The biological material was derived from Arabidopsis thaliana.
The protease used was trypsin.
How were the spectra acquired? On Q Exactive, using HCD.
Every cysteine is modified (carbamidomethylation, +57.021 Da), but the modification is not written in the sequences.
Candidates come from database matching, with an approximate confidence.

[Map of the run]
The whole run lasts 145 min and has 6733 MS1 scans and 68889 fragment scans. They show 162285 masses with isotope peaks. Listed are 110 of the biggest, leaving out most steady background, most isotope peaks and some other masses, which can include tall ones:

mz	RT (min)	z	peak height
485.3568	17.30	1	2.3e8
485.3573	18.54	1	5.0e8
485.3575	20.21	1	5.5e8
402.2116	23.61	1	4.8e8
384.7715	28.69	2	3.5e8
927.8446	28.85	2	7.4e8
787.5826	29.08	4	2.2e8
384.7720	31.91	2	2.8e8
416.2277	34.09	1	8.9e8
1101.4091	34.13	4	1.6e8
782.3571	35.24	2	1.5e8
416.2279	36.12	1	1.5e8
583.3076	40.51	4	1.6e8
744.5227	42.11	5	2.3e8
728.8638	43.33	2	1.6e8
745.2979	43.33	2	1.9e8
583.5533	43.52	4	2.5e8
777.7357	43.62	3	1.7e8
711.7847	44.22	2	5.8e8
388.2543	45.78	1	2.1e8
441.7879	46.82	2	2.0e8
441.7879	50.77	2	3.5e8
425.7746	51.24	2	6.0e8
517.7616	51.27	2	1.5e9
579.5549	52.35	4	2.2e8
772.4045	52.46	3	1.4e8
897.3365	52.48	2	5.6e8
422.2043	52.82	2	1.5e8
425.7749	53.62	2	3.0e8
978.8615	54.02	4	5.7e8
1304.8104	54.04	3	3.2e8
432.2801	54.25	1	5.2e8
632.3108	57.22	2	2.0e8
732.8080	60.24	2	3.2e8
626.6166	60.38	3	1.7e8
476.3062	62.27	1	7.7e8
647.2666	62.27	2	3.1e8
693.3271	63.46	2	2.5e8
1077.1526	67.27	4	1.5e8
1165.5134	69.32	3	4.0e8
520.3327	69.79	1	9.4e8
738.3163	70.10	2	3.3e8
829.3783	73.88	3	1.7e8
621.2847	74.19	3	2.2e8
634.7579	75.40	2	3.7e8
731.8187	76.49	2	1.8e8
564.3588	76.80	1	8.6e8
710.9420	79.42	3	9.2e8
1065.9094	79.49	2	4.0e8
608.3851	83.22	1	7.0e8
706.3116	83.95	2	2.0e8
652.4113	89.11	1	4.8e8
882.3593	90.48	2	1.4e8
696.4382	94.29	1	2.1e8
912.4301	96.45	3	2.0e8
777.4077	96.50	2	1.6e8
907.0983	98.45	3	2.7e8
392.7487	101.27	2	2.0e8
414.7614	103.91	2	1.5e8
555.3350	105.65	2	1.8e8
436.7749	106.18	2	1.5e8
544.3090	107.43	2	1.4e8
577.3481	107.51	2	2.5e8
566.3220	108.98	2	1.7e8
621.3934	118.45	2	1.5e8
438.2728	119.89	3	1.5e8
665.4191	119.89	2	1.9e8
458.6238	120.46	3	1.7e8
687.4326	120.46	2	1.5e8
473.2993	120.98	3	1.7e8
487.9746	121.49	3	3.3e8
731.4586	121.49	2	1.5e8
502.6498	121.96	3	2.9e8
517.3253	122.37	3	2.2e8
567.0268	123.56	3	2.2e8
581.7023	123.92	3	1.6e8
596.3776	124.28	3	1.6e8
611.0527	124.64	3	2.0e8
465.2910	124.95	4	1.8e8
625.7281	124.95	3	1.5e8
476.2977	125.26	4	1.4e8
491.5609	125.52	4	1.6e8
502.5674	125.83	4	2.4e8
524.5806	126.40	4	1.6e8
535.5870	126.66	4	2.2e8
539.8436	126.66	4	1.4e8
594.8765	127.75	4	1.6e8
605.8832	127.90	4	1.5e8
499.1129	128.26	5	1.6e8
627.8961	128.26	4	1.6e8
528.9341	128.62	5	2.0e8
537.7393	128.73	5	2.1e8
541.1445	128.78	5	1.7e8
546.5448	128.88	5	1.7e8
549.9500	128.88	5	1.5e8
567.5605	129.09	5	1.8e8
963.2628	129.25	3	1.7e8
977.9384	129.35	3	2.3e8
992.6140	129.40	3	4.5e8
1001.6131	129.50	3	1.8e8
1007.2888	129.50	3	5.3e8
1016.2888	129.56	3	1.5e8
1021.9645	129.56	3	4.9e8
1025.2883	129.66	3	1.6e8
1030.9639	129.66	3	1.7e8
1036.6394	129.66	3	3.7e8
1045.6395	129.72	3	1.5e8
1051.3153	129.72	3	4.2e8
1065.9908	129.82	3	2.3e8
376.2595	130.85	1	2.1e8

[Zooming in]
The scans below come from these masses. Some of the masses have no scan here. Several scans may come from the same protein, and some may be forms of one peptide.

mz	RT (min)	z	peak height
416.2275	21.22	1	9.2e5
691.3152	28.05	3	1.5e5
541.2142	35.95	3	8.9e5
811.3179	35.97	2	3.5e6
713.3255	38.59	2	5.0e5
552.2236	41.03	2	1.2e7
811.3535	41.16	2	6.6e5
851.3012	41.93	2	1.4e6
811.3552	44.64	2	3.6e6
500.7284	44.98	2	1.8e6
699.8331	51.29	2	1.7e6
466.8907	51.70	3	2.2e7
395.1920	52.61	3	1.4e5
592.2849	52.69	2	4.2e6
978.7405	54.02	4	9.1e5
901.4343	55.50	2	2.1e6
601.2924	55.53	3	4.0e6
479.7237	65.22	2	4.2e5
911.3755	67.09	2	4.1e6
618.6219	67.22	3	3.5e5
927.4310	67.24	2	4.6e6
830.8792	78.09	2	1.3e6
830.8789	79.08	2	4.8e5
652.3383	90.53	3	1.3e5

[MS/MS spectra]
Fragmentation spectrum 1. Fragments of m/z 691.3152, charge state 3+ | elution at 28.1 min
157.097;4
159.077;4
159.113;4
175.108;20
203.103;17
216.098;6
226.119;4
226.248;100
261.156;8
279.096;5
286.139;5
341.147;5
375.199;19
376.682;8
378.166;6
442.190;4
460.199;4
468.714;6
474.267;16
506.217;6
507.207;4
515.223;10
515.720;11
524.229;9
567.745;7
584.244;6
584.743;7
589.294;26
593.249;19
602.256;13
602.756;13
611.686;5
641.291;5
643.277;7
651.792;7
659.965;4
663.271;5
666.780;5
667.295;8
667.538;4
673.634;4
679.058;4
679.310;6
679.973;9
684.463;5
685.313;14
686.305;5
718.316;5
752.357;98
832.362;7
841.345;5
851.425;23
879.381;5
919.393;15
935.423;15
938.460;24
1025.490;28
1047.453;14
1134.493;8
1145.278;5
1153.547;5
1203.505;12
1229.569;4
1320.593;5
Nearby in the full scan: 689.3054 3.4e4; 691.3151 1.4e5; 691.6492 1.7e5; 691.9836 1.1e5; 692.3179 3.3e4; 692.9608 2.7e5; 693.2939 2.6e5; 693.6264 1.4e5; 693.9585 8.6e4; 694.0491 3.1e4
Assignments: 175.108 = a2, 203.103 = b2, 216.098 = int. SQ, 261.156 = y2, 279.096 = int. YD, 286.139 = b3-H2O, 375.199 = y3, 376.682 = y6++, 378.166 = int. VYD, 460.199 = b8++, 474.267 = y4, 515.223 = b9-H2O++, 515.720 = b9-NH3++, 524.229 = b9++, 567.745 = b10++, 589.294 = y5, 602.256 = b11-H2O++, 602.756 = b11-H2O++ iso1, 651.792 = b12-H2O++, 685.313 = parent-H2O+++, 718.316 = b6, 752.357 = y6, 832.362 = b7, 851.425 = y7, 919.393 = b8, 935.423 = y16++, 938.460 = y8, 1025.490 = y9, 1047.453 = b9, 1153.547 = y10, 1203.505 = b11-H2O, 1320.593 = b12
Sequences that fit:
1. TTTYHNNSQSSVYDVNNK: 99%
Source protein: Protein transport protein SEC16A homolog (MAG5, Q9FGK9)

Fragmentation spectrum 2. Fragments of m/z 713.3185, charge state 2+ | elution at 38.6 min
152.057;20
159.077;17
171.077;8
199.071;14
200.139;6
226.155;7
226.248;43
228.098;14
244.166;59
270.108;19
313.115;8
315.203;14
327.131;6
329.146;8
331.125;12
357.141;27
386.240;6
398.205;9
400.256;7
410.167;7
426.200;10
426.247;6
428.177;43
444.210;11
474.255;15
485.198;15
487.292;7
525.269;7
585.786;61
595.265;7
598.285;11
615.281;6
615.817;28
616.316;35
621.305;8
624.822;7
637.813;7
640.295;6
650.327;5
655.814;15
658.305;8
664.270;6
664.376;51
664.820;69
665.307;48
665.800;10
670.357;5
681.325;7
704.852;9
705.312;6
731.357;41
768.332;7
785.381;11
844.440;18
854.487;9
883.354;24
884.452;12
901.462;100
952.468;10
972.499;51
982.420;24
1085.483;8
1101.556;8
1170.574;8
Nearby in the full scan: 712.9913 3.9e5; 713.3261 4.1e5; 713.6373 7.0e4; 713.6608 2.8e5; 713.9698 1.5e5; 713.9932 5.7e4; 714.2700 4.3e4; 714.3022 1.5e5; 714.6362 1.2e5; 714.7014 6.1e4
Assignments: 199.071 = b2-H2O, 313.115 = b3-H2O, 331.125 = b3, 400.256 = y4, 426.200 = b4-H2O, 444.210 = b4, 487.292 = y5, 525.269 = b5-H2O, 640.295 = b6-H2O, 658.305 = b6, 670.357 = y8-H3PO4, 768.332 = y8, 785.381 = y9-H3PO4, 883.354 = y9, 884.452 = y10-H3PO4, 982.420 = y10
Sequences that fit:
1. ESNIVDGS[Phospho]GSPGVK: 55%
2. ESNIVDGSGS[Phospho]PGVK: 35%
Source protein: Protein transport protein SEC16A homolog (MAG5, Q9FGK9)

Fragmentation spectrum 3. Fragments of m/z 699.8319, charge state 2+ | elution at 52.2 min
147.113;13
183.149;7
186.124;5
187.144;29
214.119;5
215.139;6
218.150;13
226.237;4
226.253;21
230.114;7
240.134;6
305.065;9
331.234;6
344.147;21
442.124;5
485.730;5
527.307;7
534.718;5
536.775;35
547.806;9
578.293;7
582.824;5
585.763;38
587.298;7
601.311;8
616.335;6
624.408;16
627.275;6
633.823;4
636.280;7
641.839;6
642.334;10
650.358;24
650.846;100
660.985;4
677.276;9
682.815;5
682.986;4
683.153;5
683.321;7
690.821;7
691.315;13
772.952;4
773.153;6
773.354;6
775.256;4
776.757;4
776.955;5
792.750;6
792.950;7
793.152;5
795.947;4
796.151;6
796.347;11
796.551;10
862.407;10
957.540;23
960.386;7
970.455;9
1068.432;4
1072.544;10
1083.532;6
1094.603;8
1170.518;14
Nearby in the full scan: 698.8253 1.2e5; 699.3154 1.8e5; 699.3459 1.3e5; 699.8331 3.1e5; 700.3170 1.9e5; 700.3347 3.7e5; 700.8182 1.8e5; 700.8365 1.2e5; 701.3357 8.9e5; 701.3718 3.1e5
Assignments: 147.113 = y1, 218.150 = y2, 305.065 = b2, 331.234 = y3, 344.147 = b3-H3PO4, 442.124 = b3, 485.730 = b9-H3PO4++, 534.718 = b9++, 547.806 = y10++, 616.335 = y11++, 624.408 = y6, 650.846 = parent-H3PO4++, 677.276 = b6-H3PO4, 690.821 = parent-H2O++, 691.315 = parent-NH3++, 775.256 = b6, 957.540 = y9, 970.455 = b9-H3PO4, 1068.432 = b9, 1083.532 = b10-H3PO4, 1094.603 = y10
Sequences that fit:
1. S[Phospho]HHGFEPPVIAK: 99%
Source protein: LRR receptor-like serine/threonine-protein kinase IOS1 (IOS1, Q9C8I6)

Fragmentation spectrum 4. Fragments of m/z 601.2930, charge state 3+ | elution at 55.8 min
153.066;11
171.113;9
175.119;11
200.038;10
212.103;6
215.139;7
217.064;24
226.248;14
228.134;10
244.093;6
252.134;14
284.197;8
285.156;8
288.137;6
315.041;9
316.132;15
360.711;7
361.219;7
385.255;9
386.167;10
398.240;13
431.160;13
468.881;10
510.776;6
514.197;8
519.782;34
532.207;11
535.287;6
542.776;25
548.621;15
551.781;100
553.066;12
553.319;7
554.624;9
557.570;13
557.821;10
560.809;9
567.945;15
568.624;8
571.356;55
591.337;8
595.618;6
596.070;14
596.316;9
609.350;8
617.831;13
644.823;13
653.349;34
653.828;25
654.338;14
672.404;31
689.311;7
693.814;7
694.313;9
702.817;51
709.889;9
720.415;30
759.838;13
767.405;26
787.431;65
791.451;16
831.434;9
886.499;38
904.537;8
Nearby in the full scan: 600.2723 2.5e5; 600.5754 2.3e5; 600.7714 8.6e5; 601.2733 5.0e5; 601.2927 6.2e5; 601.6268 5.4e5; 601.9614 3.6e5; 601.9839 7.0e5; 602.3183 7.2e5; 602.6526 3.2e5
Assignments: 171.113 = b2, 175.119 = y1, 284.197 = b3, 398.240 = b4, 591.337 = y5-H3PO4, 595.618 = parent-NH3+++, 653.828 = y13-H3PO4++, 689.311 = y5, 693.814 = y13-H2O++, 694.313 = y13-H2O++ iso1, 702.817 = y13++, 759.838 = y14++
Sequences that fit:
1. LGLNPNSGTGTTPLHS[Phospho]R: 55%
2. LGLNPNSGTGTT[Phospho]PLHSR: 20%
3. LGLNPNS[Phospho]GTGTTPLHSR: 5%
Source protein: LRR receptor-like serine/threonine-protein kinase IOS1 (IOS1, Q9C8I6), if the peptide is right
Likely interfering peptide: AAQDIANSELAPTHPIR (3+, m/z 601.98): 385.255 = y3, 386.167 = b4, 720.415 = y6, 791.451 = y7, 904.537 = y8

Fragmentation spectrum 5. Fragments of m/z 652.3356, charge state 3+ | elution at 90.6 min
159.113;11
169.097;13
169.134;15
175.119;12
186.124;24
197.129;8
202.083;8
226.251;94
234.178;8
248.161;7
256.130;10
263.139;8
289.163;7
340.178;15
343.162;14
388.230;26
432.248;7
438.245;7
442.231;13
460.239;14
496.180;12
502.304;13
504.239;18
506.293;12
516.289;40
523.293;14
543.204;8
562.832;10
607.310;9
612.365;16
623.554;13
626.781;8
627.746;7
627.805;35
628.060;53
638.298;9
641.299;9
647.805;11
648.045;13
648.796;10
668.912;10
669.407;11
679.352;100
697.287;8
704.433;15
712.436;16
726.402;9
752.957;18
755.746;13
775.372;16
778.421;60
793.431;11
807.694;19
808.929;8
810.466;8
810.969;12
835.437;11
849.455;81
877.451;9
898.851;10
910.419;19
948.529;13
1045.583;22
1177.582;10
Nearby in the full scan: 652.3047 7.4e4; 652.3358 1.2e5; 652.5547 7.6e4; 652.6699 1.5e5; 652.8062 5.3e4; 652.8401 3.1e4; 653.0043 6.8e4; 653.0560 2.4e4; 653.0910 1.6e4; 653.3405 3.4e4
Assignments: 159.113 = a2, 169.097 = b2-H2O, 169.134 = int. PV-CO, 175.119 = y1, 197.129 = int. PV, 256.130 = b3-H2O, 263.139 = int. VY, 289.163 = y2, 340.178 = y5++, 343.162 = b4-H2O, 388.230 = y3, 432.248 = a5, 442.231 = b5-H2O, 460.239 = b5, 516.289 = y4, 523.293 = y9++, 607.310 = b6, 679.352 = y5, 778.421 = y6, 849.455 = y7, 910.419 = b9, 948.529 = y8, 1045.583 = y9, 1177.582 = b12
Sequences that fit:
1. VSSSVFSTDPVAVYQVNR: 99%
Source protein: Fasciclin-like arabinogalactan protein 7 (FLA7, Q9SJ81)

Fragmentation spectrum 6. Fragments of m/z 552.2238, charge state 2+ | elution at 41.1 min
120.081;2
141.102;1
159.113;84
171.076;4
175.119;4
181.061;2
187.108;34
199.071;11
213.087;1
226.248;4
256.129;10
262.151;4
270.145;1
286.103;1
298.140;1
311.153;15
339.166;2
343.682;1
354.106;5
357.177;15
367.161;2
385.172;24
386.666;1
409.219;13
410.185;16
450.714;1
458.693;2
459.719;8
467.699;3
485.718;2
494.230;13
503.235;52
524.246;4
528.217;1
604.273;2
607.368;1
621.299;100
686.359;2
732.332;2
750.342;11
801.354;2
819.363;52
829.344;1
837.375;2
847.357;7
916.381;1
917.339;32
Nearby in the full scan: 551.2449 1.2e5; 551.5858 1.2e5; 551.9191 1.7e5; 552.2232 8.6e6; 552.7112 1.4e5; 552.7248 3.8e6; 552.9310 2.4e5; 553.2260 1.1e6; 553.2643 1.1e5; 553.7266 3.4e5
Assignments: 120.081 = imm(F), 159.113 = a2, 175.119 = y1, 187.108 = b2, 213.087 = int. PD, 256.129 = b3-H3PO4, 262.151 = y2, 311.153 = y5++, 354.106 = b3, 367.161 = y6-NH3++, 385.172 = b4-H3PO4, 409.219 = y3, 410.185 = y7-H3PO4++, 459.719 = y8-H3PO4++, 503.235 = parent-H3PO4++, 524.246 = y4, 604.273 = y5-NH3, 621.299 = y5, 732.332 = y6-H2O, 750.342 = y6, 819.363 = y7-H3PO4, 917.339 = y7
Sequences that fit:
1. SVS[Phospho]EPDFSR: 99%
Source protein: Protein transport protein SEC16A homolog (MAG5, Q9FGK9)

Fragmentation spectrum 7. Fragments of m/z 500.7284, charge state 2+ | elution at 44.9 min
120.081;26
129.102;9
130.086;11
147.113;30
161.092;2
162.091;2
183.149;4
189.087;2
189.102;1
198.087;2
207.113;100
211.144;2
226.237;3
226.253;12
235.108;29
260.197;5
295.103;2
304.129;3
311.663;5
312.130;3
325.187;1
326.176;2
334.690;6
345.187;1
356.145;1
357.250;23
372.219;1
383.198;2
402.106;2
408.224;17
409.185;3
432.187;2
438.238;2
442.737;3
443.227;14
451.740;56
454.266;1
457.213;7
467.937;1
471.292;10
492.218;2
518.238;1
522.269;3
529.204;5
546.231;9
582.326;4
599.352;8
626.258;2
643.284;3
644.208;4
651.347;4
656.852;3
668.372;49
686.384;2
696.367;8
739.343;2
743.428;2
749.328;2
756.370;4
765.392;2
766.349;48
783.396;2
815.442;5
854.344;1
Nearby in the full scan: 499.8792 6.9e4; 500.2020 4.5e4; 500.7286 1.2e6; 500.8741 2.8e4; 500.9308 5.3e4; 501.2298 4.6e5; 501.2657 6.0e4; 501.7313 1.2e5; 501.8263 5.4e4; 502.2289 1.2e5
Assignments: 120.081 = imm(F), 129.102 = y1-H2O, 130.086 = y1-NH3, 147.113 = y1, 183.149 = int. PI-CO, 207.113 = a2, 211.144 = int. PI, 235.108 = b2, 260.197 = y2, 304.129 = b3-H3PO4, 325.187 = int. NPI, 334.690 = y6-H3PO4++, 357.250 = y3, 402.106 = b3, 408.224 = y7-H3PO4++, 432.187 = b4-H3PO4, 451.740 = parent-H3PO4++, 454.266 = y4-NH3, 457.213 = y7++, 471.292 = y4, 492.218 = parent-NH3++, 546.231 = b5-H3PO4, 582.326 = y5-NH3, 599.352 = y5, 643.284 = b6-H3PO4, 644.208 = b5, 668.372 = y6-H3PO4, 749.328 = y6-NH3, 756.370 = b7-H3PO4, 766.349 = y6, 815.442 = y7-H3PO4, 854.344 = b7
Sequences that fit:
1. SFS[Phospho]QNPIK: 99%
Source protein: Dentin sialophosphoprotein-like (AN1_LOCUS25287, A0A654G9N4)

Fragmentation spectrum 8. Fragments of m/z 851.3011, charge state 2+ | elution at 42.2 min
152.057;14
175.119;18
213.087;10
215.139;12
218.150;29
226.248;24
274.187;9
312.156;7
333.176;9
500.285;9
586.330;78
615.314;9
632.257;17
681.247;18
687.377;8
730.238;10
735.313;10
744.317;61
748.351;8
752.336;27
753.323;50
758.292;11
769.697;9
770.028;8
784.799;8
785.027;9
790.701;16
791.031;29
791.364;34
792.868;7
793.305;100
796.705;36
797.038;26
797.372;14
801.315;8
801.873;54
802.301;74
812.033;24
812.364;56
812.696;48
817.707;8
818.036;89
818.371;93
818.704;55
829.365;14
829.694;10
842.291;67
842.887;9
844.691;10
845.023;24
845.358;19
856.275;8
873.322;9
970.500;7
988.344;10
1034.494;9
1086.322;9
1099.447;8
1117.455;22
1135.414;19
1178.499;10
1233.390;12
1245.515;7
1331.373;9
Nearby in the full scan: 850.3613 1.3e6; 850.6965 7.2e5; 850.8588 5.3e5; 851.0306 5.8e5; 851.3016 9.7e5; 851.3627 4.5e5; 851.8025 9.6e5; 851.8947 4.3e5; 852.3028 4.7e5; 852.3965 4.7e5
Assignments: 215.139 = a2, 218.150 = y2, 333.176 = y3, 500.285 = b4-H2O, 615.314 = b5-H2O, 632.257 = y6-H3PO4, 681.247 = y12-H3PO4++, 748.351 = b6, 842.291 = parent-H2O++, 856.275 = y8-H3PO4, 1086.322 = y10-H3PO4, 1233.390 = y11-H3PO4, 1331.373 = y11
Sequences that fit:
1. ELKFDDGS[Phospho]DS[Phospho]DDAK: 99%
Source protein: Protein transport protein SEC16A homolog (MAG5, Q9FGK9)

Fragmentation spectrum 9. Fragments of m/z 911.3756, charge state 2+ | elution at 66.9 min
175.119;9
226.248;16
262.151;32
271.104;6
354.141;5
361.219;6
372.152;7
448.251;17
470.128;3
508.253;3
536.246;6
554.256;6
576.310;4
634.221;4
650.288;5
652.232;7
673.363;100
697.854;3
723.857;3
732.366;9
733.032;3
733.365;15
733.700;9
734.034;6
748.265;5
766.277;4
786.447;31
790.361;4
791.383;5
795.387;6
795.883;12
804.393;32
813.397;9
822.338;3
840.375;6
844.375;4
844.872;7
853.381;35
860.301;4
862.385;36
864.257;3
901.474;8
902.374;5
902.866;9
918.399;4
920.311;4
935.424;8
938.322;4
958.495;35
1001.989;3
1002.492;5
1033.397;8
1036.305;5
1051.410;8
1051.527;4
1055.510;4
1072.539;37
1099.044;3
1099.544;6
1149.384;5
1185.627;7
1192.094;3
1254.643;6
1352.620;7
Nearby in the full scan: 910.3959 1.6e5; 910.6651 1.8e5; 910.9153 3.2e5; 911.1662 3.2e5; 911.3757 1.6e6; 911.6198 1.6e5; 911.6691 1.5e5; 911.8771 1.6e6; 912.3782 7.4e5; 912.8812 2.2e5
Assignments: 175.119 = y1, 262.151 = y2, 271.104 = b4-H3PO4, 361.219 = y3, 372.152 = b5-H3PO4, 448.251 = y4, 470.128 = b5, 576.310 = y5, 652.232 = b7-H3PO4, 673.363 = y6, 766.277 = b8-H3PO4, 786.447 = y7, 790.361 = y15-H3PO4++, 862.385 = parent-H3PO4++, 864.257 = b8, 901.474 = y8, 902.374 = parent-H2O++, 902.866 = parent-NH3++, 938.322 = b10-H3PO4, 958.495 = y9, 1036.305 = b10, 1051.410 = b11-H3PO4, 1055.510 = y10-NH3, 1072.539 = y10, 1149.384 = b11, 1185.627 = y11, 1254.643 = y12-H3PO4, 1352.620 = y12
Sequences that fit:
1. SGS[Phospho]GTS[Phospho]LNGDLPQSVSR: 75%
2. S[Phospho]GSGTS[Phospho]LNGDLPQSVSR: 15%
3. SGSGT[Phospho]S[Phospho]LNGDLPQSVSR: 5%
Source protein: Protein transport protein SEC16A homolog (MAG5, Q9FGK9)

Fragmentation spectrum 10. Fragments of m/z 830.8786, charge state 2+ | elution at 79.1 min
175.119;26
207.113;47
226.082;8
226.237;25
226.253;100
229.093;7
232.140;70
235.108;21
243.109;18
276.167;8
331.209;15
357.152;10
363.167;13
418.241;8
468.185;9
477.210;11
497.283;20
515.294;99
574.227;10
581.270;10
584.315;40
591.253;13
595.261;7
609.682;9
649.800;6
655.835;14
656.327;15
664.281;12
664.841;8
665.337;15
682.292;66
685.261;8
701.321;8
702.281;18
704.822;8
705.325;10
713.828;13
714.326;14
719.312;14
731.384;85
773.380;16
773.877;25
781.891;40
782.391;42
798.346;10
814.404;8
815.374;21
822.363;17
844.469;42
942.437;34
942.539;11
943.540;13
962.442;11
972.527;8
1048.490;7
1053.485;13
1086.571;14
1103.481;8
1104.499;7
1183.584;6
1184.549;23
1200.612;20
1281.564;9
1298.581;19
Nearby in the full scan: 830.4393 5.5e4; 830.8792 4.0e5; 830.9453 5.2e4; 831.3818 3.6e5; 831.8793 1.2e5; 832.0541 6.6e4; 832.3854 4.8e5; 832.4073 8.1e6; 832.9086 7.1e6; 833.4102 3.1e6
Assignments: 175.119 = y1, 207.113 = a2, 229.093 = int. NN, 232.140 = y2, 235.108 = b2, 243.109 = int. QN, 331.209 = y3, 357.152 = int. QNN, 363.167 = b3, 418.241 = y4, 477.210 = b4, 497.283 = y5-H2O, 515.294 = y5, 574.227 = b5-NH3, 584.315 = y6-H3PO4, 591.253 = b5, 649.800 = y11++, 664.281 = y6-H2O, 664.841 = y12-H3PO4++, 682.292 = y6, 702.281 = b6-NH3, 704.822 = y12-H2O++, 705.325 = y12-H2O++ iso1, 713.828 = y12++, 714.326 = y12++ iso1, 719.312 = b6, 731.384 = y7-H3PO4, 781.891 = parent-H3PO4++, 782.391 = parent-H3PO4++ iso1, 815.374 = b7-NH3, 822.363 = parent-NH3++, 844.469 = y8-H3PO4, 942.437 = y8, 962.442 = b8-NH3, 972.527 = y9-H3PO4, 1048.490 = b9-H3PO4, 1053.485 = y9-NH3, 1086.571 = y10-H3PO4, 1184.549 = y10, 1200.612 = y11-H3PO4, 1281.564 = y11-NH3, 1298.581 = y11
Sequences that fit:
1. SFQNNQLFS[Phospho]PSVGR: 90%
2. SFQNNQLFSPS[Phospho]VGR: 5%
Source protein: Protein transport protein SEC16A homolog (MAG5, Q9FGK9)

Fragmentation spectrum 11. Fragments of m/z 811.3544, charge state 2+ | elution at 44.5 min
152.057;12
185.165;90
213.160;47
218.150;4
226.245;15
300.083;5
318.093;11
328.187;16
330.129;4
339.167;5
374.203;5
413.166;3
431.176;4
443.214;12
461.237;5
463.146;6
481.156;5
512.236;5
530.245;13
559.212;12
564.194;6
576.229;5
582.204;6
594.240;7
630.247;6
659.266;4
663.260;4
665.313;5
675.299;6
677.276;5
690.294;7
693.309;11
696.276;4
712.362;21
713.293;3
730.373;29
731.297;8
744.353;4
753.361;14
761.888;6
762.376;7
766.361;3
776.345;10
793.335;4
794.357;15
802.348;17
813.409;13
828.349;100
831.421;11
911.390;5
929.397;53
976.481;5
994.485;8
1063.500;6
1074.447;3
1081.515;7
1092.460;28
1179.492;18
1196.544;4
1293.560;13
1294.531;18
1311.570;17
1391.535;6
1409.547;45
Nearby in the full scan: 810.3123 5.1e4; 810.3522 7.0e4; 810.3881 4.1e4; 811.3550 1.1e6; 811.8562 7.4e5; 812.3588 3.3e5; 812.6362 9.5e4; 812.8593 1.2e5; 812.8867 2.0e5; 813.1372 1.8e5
Assignments: 185.165 = a2, 213.160 = b2, 218.150 = y2, 300.083 = int. DDS-H2O, 318.093 = int. DDS, 328.187 = b3, 330.129 = int. VDD, 374.203 = y4-H3PO4, 443.214 = b4, 461.237 = y5-H3PO4, 481.156 = int. DDSY, 512.236 = b5-H2O, 530.245 = b5, 559.212 = y5, 630.247 = y6, 665.313 = a6, 675.299 = b6-H2O, 693.309 = b6, 696.276 = y13-H2O++, 713.293 = y7-H2O, 730.373 = y8-H3PO4, 731.297 = y7, 766.361 = a7, 776.345 = b7-H2O, 794.357 = b7, 802.348 = parent-H2O++, 828.349 = y8, 831.421 = y9-H3PO4, 911.390 = y9-H2O, 929.397 = y9, 994.485 = y10-H3PO4, 1063.500 = b10, 1074.447 = y10-H2O, 1081.515 = y11-H3PO4, 1092.460 = y10, 1179.492 = y11, 1196.544 = y12-H3PO4, 1294.531 = y12, 1311.570 = y13-H3PO4, 1391.535 = y13-H2O, 1409.547 = y13
Sequences that fit:
1. LVDDSYTPTASSS[Phospho]AK: 65%
2. LVDDSYTPTASS[Phospho]SAK: 30%
3. LVDDSYTPTAS[Phospho]SSAK: 5%
Source protein: Protein transport protein SEC16A homolog (MAG5, Q9FGK9)

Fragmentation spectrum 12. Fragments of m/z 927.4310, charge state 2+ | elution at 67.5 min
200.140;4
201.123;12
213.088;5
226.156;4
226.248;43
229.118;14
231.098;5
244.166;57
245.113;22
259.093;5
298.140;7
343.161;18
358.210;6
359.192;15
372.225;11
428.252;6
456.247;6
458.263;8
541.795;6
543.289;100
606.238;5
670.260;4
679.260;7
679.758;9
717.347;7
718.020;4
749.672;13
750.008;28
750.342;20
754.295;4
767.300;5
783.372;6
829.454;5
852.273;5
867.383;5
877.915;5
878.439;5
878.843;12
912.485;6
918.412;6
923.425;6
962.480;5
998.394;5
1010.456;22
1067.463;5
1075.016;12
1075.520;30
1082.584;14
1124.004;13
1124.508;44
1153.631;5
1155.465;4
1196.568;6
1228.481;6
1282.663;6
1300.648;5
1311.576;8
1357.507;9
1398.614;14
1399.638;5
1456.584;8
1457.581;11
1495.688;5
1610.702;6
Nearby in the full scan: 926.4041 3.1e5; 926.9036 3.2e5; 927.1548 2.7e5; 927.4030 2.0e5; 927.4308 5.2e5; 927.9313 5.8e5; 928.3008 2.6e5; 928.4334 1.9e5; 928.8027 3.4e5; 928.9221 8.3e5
Assignments: 201.123 = a2, 226.156 = y2-H2O, 229.118 = b2, 244.166 = y2, 343.161 = b3, 359.192 = y3, 428.252 = a4, 456.247 = b4, 458.263 = y4, 878.439 = parent-H3PO4++, 912.485 = y9-H3PO4, 918.412 = parent-H2O++, 923.425 = y8, 1010.456 = y9, 1196.568 = y11, 1300.648 = y13-H3PO4, 1311.576 = y12, 1398.614 = y13, 1495.688 = b14, 1610.702 = b15
Sequences that fit:
1. LDNLSDSVSGQT[Phospho]VVDPK: 90%
2. LDNLSDSVS[Phospho]GQTVVDPK: 10%
Source protein: Protein STABILIZED1 (STA1, Q9ZT71)

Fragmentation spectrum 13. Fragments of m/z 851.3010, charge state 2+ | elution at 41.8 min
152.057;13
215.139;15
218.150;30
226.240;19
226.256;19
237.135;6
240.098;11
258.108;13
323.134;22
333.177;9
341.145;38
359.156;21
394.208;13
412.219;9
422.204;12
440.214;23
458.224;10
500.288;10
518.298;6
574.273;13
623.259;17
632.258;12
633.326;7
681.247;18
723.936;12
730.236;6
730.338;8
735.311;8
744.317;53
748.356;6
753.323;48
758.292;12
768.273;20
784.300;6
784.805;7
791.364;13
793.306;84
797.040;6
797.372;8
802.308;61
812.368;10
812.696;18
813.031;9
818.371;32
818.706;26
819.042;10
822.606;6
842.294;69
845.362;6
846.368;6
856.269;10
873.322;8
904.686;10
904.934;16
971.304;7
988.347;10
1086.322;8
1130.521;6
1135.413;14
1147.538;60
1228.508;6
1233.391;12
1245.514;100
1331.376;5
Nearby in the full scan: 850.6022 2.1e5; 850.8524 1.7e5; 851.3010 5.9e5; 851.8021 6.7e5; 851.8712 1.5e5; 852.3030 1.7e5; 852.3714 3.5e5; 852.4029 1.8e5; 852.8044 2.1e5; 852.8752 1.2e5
Same precursor as scan 8 and at about the same time. Recurring here: that scan's b6, y2, y3 and y11.
Assignments: 215.139 = a2, 218.150 = y2, 333.177 = y3, 500.288 = b4-H2O, 518.298 = b4, 632.258 = y6-H3PO4, 633.326 = b5, 681.247 = y12-H3PO4++, 730.236 = y6, 730.338 = b6-H2O, 748.356 = b6, 802.308 = parent-H3PO4++, 842.294 = parent-H2O++, 856.269 = y8-H3PO4, 971.304 = y9-H3PO4, 1086.322 = y10-H3PO4, 1233.391 = y11-H3PO4, 1331.376 = y11
Sequences that fit:
1. ELKFDDGS[Phospho]DS[Phospho]DDAK: 99%
Source protein: Protein transport protein SEC16A homolog (MAG5, Q9FGK9)

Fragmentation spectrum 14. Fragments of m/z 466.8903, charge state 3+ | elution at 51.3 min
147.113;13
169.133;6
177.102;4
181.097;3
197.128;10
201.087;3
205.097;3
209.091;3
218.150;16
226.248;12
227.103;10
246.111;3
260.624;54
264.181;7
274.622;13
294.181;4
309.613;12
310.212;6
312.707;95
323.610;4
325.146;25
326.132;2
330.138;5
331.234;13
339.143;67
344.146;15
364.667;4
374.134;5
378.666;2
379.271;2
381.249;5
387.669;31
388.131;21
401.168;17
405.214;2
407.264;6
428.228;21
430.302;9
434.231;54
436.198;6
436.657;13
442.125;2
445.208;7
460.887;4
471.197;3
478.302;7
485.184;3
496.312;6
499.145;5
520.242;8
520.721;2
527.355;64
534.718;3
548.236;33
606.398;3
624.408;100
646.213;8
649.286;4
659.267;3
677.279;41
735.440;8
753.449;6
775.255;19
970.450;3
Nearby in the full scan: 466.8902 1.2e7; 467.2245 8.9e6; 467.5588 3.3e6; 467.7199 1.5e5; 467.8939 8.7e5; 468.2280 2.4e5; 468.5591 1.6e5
The same neutral mass as scan 3, in a different charge state. Shared peaks include scan 3's b3, b6, b9++, y1, y2, y3 and y6.
Assignments: 147.113 = y1, 169.133 = int. PV-CO, 177.102 = int. GF-CO, 197.128 = int. PV, 201.087 = b4-H3PO4++, 205.097 = int. GF, 209.091 = int. EP-H2O, 218.150 = y2, 227.103 = int. EP, 264.181 = y5++, 274.622 = b5-H3PO4++, 294.181 = int. PPV, 310.212 = int. PVI, 312.707 = y6++, 323.610 = b5++, 331.234 = y3, 339.143 = b6-H3PO4++, 344.146 = b3-H3PO4, 381.249 = int. PVIA, 387.669 = b7-H3PO4++, 388.131 = b6++, 401.168 = b4-H3PO4, 407.264 = int. PPVI, 430.302 = y4, 434.231 = parent-H3PO4+++, 436.198 = b8-H3PO4++, 436.657 = b7++, 442.125 = b3, 460.887 = parent-H2O+++, 471.197 = int. HGFE, 478.302 = int. PPVIA, 485.184 = b8++, 499.145 = b4, 527.355 = y5, 534.718 = b9++, 548.236 = b5-H3PO4, 624.408 = y6, 646.213 = b5, 677.279 = b6-H3PO4, 735.440 = y7-H2O, 753.449 = y7, 775.255 = b6, 970.450 = b9-H3PO4
Sequences that fit:
1. S[Phospho]HHGFEPPVIAK: 99%
Source protein: LRR receptor-like serine/threonine-protein kinase IOS1 (IOS1, Q9C8I6)

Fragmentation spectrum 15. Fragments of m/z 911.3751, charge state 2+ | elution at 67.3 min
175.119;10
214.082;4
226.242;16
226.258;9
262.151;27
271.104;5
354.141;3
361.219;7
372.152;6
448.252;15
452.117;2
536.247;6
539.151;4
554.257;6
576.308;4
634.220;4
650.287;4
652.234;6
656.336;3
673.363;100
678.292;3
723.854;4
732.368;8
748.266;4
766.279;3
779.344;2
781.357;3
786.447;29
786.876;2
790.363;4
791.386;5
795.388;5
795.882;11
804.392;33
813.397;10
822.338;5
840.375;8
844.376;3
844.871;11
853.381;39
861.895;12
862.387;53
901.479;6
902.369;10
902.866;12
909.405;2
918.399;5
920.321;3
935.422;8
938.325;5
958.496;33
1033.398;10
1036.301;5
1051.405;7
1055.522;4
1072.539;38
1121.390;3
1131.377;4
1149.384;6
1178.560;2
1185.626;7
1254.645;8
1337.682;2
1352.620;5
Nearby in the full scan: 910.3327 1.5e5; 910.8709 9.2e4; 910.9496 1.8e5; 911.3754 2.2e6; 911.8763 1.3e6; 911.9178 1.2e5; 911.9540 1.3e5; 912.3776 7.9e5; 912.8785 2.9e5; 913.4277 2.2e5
Assignments: 175.119 = y1, 214.082 = b3-H3PO4, 262.151 = y2, 271.104 = b4-H3PO4, 361.219 = y3, 372.152 = b5-H3PO4, 448.252 = y4, 452.117 = b5-H2O, 539.151 = b6-H3PO4, 576.308 = y5, 652.234 = b7-H3PO4, 656.336 = y6-NH3, 673.363 = y6, 766.279 = b8-H3PO4, 786.447 = y7, 790.363 = y15-H3PO4++, 862.387 = parent-H3PO4++, 901.479 = y8, 902.369 = parent-H2O++, 902.866 = parent-NH3++, 938.325 = b10-H3PO4, 958.496 = y9, 1036.301 = b10, 1051.405 = b11-H3PO4, 1072.539 = y10, 1121.390 = a11, 1131.377 = b11-H2O, 1149.384 = b11, 1185.626 = y11, 1254.645 = y12-H3PO4, 1352.620 = y12
Sequences that fit:
1. SGS[Phospho]GTS[Phospho]LNGDLPQSVSR: 85%
2. S[Phospho]GSGTS[Phospho]LNGDLPQSVSR: 10%
Source protein: Protein transport protein SEC16A homolog (MAG5, Q9FGK9)

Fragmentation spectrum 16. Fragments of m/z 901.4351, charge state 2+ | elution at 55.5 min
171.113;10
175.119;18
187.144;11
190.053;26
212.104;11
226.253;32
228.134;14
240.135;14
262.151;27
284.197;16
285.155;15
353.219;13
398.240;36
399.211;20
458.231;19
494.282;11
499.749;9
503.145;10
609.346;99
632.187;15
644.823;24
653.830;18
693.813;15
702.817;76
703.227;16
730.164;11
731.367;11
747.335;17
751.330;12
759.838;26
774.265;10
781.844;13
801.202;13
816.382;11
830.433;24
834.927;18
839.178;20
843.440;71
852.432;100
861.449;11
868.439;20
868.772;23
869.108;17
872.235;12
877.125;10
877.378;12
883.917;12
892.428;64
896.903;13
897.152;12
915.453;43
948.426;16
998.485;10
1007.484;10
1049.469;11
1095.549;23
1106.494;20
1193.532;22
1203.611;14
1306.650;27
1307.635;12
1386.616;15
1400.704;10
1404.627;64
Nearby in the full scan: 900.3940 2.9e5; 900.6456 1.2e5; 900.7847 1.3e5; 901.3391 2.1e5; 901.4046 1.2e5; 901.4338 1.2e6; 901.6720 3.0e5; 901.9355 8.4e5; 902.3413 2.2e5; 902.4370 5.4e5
Assignments: 171.113 = b2, 175.119 = y1, 212.104 = int. NP, 228.134 = int. LN, 262.151 = y2, 284.197 = b3, 285.155 = int. GLN, 398.240 = b4, 399.211 = y3, 494.282 = y4-H2O, 653.830 = y13-H3PO4++, 693.813 = y13-H2O++, 702.817 = y13++, 751.330 = y14-NH3++, 759.838 = y14++, 816.382 = y15++, 892.428 = parent-H2O++, 948.426 = y8, 1049.469 = y9, 1095.549 = b12-H3PO4, 1106.494 = y10, 1193.532 = b12, 1306.650 = y13-H3PO4, 1386.616 = b14-NH3, 1404.627 = y13
Sequences that fit:
1. LGLNPNSGTGTT[Phospho]PLHSR: 90%
2. LGLNPNSGTGT[Phospho]TPLHSR: 5%
Source protein: LRR receptor-like serine/threonine-protein kinase IOS1 (IOS1, Q9C8I6)

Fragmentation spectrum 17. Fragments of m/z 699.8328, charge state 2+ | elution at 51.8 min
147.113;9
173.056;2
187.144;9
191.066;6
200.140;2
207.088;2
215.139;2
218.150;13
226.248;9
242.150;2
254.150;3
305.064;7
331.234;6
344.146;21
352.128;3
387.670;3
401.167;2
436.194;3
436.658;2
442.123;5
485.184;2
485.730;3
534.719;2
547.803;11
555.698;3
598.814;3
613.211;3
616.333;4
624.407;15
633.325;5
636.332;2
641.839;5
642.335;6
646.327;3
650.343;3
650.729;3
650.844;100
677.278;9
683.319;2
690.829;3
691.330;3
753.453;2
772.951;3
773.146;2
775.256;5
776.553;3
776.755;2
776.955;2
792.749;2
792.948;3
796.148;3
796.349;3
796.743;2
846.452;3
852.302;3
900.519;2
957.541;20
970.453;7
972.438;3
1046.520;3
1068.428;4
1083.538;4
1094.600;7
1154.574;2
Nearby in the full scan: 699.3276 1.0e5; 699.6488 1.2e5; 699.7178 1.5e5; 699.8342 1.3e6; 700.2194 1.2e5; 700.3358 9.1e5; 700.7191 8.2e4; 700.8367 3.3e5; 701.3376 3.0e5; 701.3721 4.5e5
Same precursor as scan 3 and at about the same time. Shared peaks include that scan's y1, y2, y3, y6, y9, y10, y10++ and y11++.
Assignments: 147.113 = y1, 200.140 = y2-H2O, 207.088 = b2-H3PO4, 218.150 = y2, 305.064 = b2, 331.234 = y3, 344.146 = b3-H3PO4, 387.670 = b7-H3PO4++, 401.167 = b4-H3PO4, 436.194 = b8-H3PO4++, 436.658 = b7++, 442.123 = b3, 485.184 = b8++, 485.730 = b9-H3PO4++, 534.719 = b9++, 547.803 = y10++, 616.333 = y11++, 624.407 = y6, 650.844 = parent-H3PO4++, 677.278 = b6-H3PO4, 690.829 = parent-H2O++, 691.330 = parent-H2O++ iso1, 753.453 = y7, 775.256 = b6, 900.519 = y8, 957.541 = y9, 970.453 = b9-H3PO4, 1068.428 = b9, 1083.538 = b10-H3PO4, 1094.600 = y10, 1154.574 = b11-H3PO4
Sequences that fit:
1. S[Phospho]HHGFEPPVIAK: 99%
Source protein: LRR receptor-like serine/threonine-protein kinase IOS1 (IOS1, Q9C8I6)

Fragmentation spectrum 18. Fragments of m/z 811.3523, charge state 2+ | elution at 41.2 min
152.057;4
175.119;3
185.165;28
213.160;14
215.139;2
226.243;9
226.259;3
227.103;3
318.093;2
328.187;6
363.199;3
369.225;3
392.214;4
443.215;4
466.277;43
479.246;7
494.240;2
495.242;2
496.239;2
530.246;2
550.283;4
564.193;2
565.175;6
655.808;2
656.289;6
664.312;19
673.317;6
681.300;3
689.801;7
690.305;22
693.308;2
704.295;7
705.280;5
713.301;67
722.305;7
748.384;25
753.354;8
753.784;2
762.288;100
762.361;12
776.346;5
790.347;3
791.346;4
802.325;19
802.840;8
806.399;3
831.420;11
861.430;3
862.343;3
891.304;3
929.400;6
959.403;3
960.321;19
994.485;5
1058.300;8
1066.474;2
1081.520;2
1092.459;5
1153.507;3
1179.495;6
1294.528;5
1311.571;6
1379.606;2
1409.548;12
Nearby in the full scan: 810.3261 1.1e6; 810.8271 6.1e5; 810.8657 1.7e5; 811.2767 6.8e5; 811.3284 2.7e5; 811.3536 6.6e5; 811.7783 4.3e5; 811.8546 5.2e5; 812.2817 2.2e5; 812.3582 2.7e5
Assignments: 185.165 = a2, 213.160 = b2, 318.093 = int. DDS, 328.187 = b3, 392.214 = y4, 443.215 = b4, 479.246 = y5, 530.246 = b5, 550.283 = y6, 656.289 = y13-H3PO4++, 693.308 = b6, 705.280 = y13++, 748.384 = y8, 762.361 = parent-H3PO4++, 776.346 = b7-H3PO4, 802.840 = parent-NH3++, 831.420 = y9-H3PO4, 929.400 = y9, 994.485 = y10-H3PO4, 1081.520 = y11-H3PO4, 1092.459 = y10, 1179.495 = y11, 1294.528 = y12, 1311.571 = y13-H3PO4, 1409.548 = y13
Sequences that fit:
1. LVDDSYT[Phospho]PTASSSAK: 99%
Source protein: Protein transport protein SEC16A homolog (MAG5, Q9FGK9)

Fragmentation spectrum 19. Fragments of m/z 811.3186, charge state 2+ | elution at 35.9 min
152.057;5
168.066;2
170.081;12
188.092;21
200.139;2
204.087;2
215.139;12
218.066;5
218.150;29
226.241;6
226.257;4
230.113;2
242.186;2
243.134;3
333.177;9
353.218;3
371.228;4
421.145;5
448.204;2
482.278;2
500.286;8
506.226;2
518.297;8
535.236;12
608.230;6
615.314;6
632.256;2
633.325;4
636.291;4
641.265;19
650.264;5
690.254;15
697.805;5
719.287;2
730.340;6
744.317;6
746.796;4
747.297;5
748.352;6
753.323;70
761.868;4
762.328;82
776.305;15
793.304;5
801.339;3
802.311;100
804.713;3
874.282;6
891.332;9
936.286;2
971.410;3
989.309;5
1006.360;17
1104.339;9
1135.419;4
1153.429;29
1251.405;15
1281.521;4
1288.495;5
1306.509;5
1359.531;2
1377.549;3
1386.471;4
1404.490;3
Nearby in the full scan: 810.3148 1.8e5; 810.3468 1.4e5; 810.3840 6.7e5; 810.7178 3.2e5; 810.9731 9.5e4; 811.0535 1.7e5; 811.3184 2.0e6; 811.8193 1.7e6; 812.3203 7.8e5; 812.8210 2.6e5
Relative to scan 13, the neutral mass is about 79.96 Da lighter. The peaks in common include scan 13's b4, b5, b6, y2 and y3. Moved by the same mass: scan 13's y6 to 650.264, y11 to 1251.405.
Assignments: 200.139 = y2-H2O, 215.139 = a2, 218.150 = y2, 242.186 = int. LK, 243.134 = b2, 333.177 = y3, 353.218 = b3-H2O, 371.228 = b3, 448.204 = y4, 500.286 = b4-H2O, 506.226 = int. KFDD, 518.297 = b4, 535.236 = y5, 615.314 = b5-H2O, 632.256 = y6-H2O, 633.325 = b5, 641.265 = y12-H3PO4++, 650.264 = y6, 690.254 = y12++, 697.805 = y13-H3PO4++, 719.287 = y7-H3PO4, 730.340 = b6-H2O, 746.796 = y13++, 747.297 = y13++ iso1, 748.352 = b6, 762.328 = parent-H3PO4++, 776.305 = y8-H3PO4, 802.311 = parent-H2O++, 874.282 = y8, 891.332 = y9-H3PO4, 989.309 = y9, 1006.360 = y10-H3PO4, 1104.339 = y10, 1153.429 = y11-H3PO4, 1251.405 = y11, 1281.521 = y12-H3PO4, 1306.509 = b12-H3PO4, 1377.549 = b13-H3PO4, 1386.471 = b12-H2O, 1404.490 = b12
Sequences that fit:
1. ELKFDDGS[Phospho]DSDDAK: 99%
Source protein: Protein transport protein SEC16A homolog (MAG5, Q9FGK9)

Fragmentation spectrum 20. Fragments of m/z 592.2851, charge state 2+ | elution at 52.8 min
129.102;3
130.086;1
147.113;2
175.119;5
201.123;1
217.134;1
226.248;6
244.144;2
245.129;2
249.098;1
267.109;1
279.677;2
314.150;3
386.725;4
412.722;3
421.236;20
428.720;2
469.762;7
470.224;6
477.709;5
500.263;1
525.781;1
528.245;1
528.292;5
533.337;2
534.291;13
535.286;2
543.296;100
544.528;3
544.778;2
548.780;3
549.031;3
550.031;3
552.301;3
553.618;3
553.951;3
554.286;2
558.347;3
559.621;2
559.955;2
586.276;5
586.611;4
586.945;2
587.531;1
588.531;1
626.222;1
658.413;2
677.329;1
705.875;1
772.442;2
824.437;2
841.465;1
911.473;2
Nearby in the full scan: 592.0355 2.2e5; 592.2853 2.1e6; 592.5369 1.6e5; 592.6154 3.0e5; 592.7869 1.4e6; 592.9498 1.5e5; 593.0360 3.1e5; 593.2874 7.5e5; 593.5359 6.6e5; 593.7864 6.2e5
Assignments: 175.119 = y1, 217.134 = a2, 245.129 = b2, 279.677 = y4++, 314.150 = b3-H3PO4, 386.725 = y6++, 421.236 = y7-H3PO4++, 469.762 = y8-H3PO4++, 470.224 = y7++, 528.245 = b5-H3PO4, 543.296 = parent-H3PO4++, 558.347 = y4, 626.222 = b5, 772.442 = y6, 841.465 = y7-H3PO4, 911.473 = b8-H3PO4
Sequences that fit:
1. FPS[Phospho]VDNIRR: 99%
Source protein: Protein transport protein SEC16A homolog (MAG5, Q9FGK9)

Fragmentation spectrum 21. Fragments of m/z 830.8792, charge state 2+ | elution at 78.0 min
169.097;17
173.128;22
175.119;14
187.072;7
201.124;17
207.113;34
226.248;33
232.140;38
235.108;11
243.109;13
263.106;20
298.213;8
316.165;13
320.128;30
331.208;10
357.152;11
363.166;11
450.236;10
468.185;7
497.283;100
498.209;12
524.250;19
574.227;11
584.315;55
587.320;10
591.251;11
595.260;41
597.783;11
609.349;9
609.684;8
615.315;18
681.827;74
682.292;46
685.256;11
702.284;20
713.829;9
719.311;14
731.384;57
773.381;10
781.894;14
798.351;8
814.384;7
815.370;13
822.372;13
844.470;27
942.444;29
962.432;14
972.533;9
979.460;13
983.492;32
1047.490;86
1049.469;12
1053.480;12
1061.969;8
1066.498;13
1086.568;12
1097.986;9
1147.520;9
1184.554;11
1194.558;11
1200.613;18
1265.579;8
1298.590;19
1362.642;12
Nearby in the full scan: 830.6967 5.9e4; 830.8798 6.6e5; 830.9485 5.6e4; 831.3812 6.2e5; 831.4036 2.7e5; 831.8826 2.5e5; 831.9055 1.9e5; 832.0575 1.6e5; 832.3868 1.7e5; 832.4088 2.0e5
The same precursor as scan 10. A modification may sit on another residue here, which would move the fragments between the two sites. Shared peaks include scan 10's y1, y2, y3, y6, y8, y10, y11 and y12++.
Assignments: 175.119 = y1, 207.113 = a2, 232.140 = y2, 235.108 = b2, 243.109 = int. QN, 331.208 = y3, 357.152 = int. QNN, 363.166 = b3, 497.283 = y5-H3PO4, 498.209 = y4, 574.227 = b5-NH3, 584.315 = y6-H3PO4, 591.251 = b5, 595.260 = y5, 682.292 = y6, 702.284 = b6-NH3, 713.829 = y12++, 719.311 = b6, 731.384 = y7-H3PO4, 781.894 = parent-H3PO4++, 814.384 = b7-H2O, 815.370 = b7-NH3, 822.372 = parent-NH3++, 844.470 = y8-H3PO4, 942.444 = y8, 962.432 = b8-NH3, 972.533 = y9-H3PO4, 979.460 = b8, 1049.469 = b9-NH3, 1053.480 = y9-NH3, 1066.498 = b9, 1086.568 = y10-H3PO4, 1184.554 = y10, 1200.613 = y11-H3PO4, 1298.590 = y11
Sequences that fit:
1. SFQNNQLFSPS[Phospho]VGR: 99%
Source protein: Protein transport protein SEC16A homolog (MAG5, Q9FGK9)
Likely interfering peptide: EGLPAFPM[Oxidation]GNIDQTR (2+, m/z 831.40): 187.072 = b2, 615.315 = b6, 1047.490 = y9, 1194.558 = y10, 1362.642 = y12

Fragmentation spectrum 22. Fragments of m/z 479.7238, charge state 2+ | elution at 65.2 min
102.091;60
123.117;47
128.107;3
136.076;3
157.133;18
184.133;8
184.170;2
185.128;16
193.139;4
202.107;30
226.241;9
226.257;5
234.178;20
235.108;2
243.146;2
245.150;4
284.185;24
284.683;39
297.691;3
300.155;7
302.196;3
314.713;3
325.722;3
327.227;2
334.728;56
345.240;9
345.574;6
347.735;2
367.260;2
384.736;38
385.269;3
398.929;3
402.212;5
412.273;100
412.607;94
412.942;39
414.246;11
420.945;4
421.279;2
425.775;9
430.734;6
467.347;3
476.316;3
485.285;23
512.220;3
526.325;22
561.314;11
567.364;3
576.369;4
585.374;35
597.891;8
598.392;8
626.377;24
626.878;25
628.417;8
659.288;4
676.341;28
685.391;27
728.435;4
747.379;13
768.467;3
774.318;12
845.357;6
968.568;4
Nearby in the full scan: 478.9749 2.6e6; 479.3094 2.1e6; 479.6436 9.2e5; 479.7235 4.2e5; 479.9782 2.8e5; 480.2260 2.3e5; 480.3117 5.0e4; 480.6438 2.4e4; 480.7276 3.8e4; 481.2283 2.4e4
Assignments: 157.133 = a2, 185.128 = b2, 300.155 = b3, 414.246 = y4-H3PO4, 430.734 = parent-H3PO4++, 512.220 = y4, 561.314 = y5-H3PO4, 659.288 = y5, 676.341 = y6-H3PO4, 747.379 = y7-H3PO4, 774.318 = y6, 845.357 = y7
Sequences that fit:
1. LADFGLS[Phospho]R: 80%
2. IADFGLS[Phospho]R: 5%
Source protein: LRR receptor-like serine/threonine-protein kinase IOS1 (IOS1, Q9C8I6) (or a close relative)

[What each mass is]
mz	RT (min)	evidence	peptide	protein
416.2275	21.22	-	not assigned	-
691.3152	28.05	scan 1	TTTYHNNSQSSVYDVNNK	MAG5
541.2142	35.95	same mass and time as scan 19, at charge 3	ELKFDDGS[Phospho]DSDDAK	MAG5
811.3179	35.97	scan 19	ELKFDDGS[Phospho]DSDDAK	MAG5
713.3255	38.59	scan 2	ESNIVDGS[Phospho]GSPGVK (site uncertain)	MAG5
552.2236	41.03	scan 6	SVS[Phospho]EPDFSR	MAG5
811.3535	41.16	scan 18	LVDDSYT[Phospho]PTASSSAK	MAG5
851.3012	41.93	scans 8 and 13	ELKFDDGS[Phospho]DS[Phospho]DDAK	MAG5
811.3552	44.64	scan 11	LVDDSYTPTASSS[Phospho]AK (site uncertain)	MAG5
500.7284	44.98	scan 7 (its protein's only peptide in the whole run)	SFS[Phospho]QNPIK	Dentin sialophosphoprotein-like (A0A654G9N4) (rests on one peptide)
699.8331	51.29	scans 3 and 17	S[Phospho]HHGFEPPVIAK	IOS1
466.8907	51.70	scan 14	S[Phospho]HHGFEPPVIAK	IOS1
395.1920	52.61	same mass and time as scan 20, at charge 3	FPS[Phospho]VDNIRR	MAG5
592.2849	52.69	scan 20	FPS[Phospho]VDNIRR	MAG5
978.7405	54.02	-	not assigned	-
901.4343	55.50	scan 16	LGLNPNSGTGTT[Phospho]PLHSR (site uncertain)	IOS1
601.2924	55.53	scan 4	LGLNPNSGTGTTPLHS[Phospho]R (uncertain)	IOS1, if the peptide is right
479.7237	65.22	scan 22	LADFGLS[Phospho]R (I or L uncertain)	IOS1 (or a close relative)
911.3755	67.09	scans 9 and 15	SGS[Phospho]GTS[Phospho]LNGDLPQSVSR (site uncertain)	MAG5
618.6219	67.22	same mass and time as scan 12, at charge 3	LDNLSDSVSGQT[Phospho]VVDPK (site uncertain)	STA1
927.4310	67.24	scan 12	LDNLSDSVSGQT[Phospho]VVDPK (site uncertain)	STA1
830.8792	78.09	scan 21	SFQNNQLFSPS[Phospho]VGR	MAG5
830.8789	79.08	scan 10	SFQNNQLFS[Phospho]PSVGR (site uncertain)	MAG5
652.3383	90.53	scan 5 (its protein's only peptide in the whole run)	VSSSVFSTDPVAVYQVNR	FLA7 (rests on one peptide)

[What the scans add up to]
- Scans 1, 2, 6, 8, 9, 10, 11, 13, 15, 18, 19, 20 and 21: 8 peptides of Protein transport protein SEC16A homolog (MAG5, Q9FGK9). These scans cover residues 21-49, 131-144, 367-384, 501-514, 1028-1036 and 1281-1306 of its 1350 residues.
- Scans 3, 14, 16, 17 and 22: 3 peptides of LRR receptor-like serine/threonine-protein kinase IOS1 (IOS1, Q9C8I6). These scans cover residues 544-572 and 726-733 of its 894 residues. 1 of the peptides could also come from a close relative. Scan 4 may belong here too.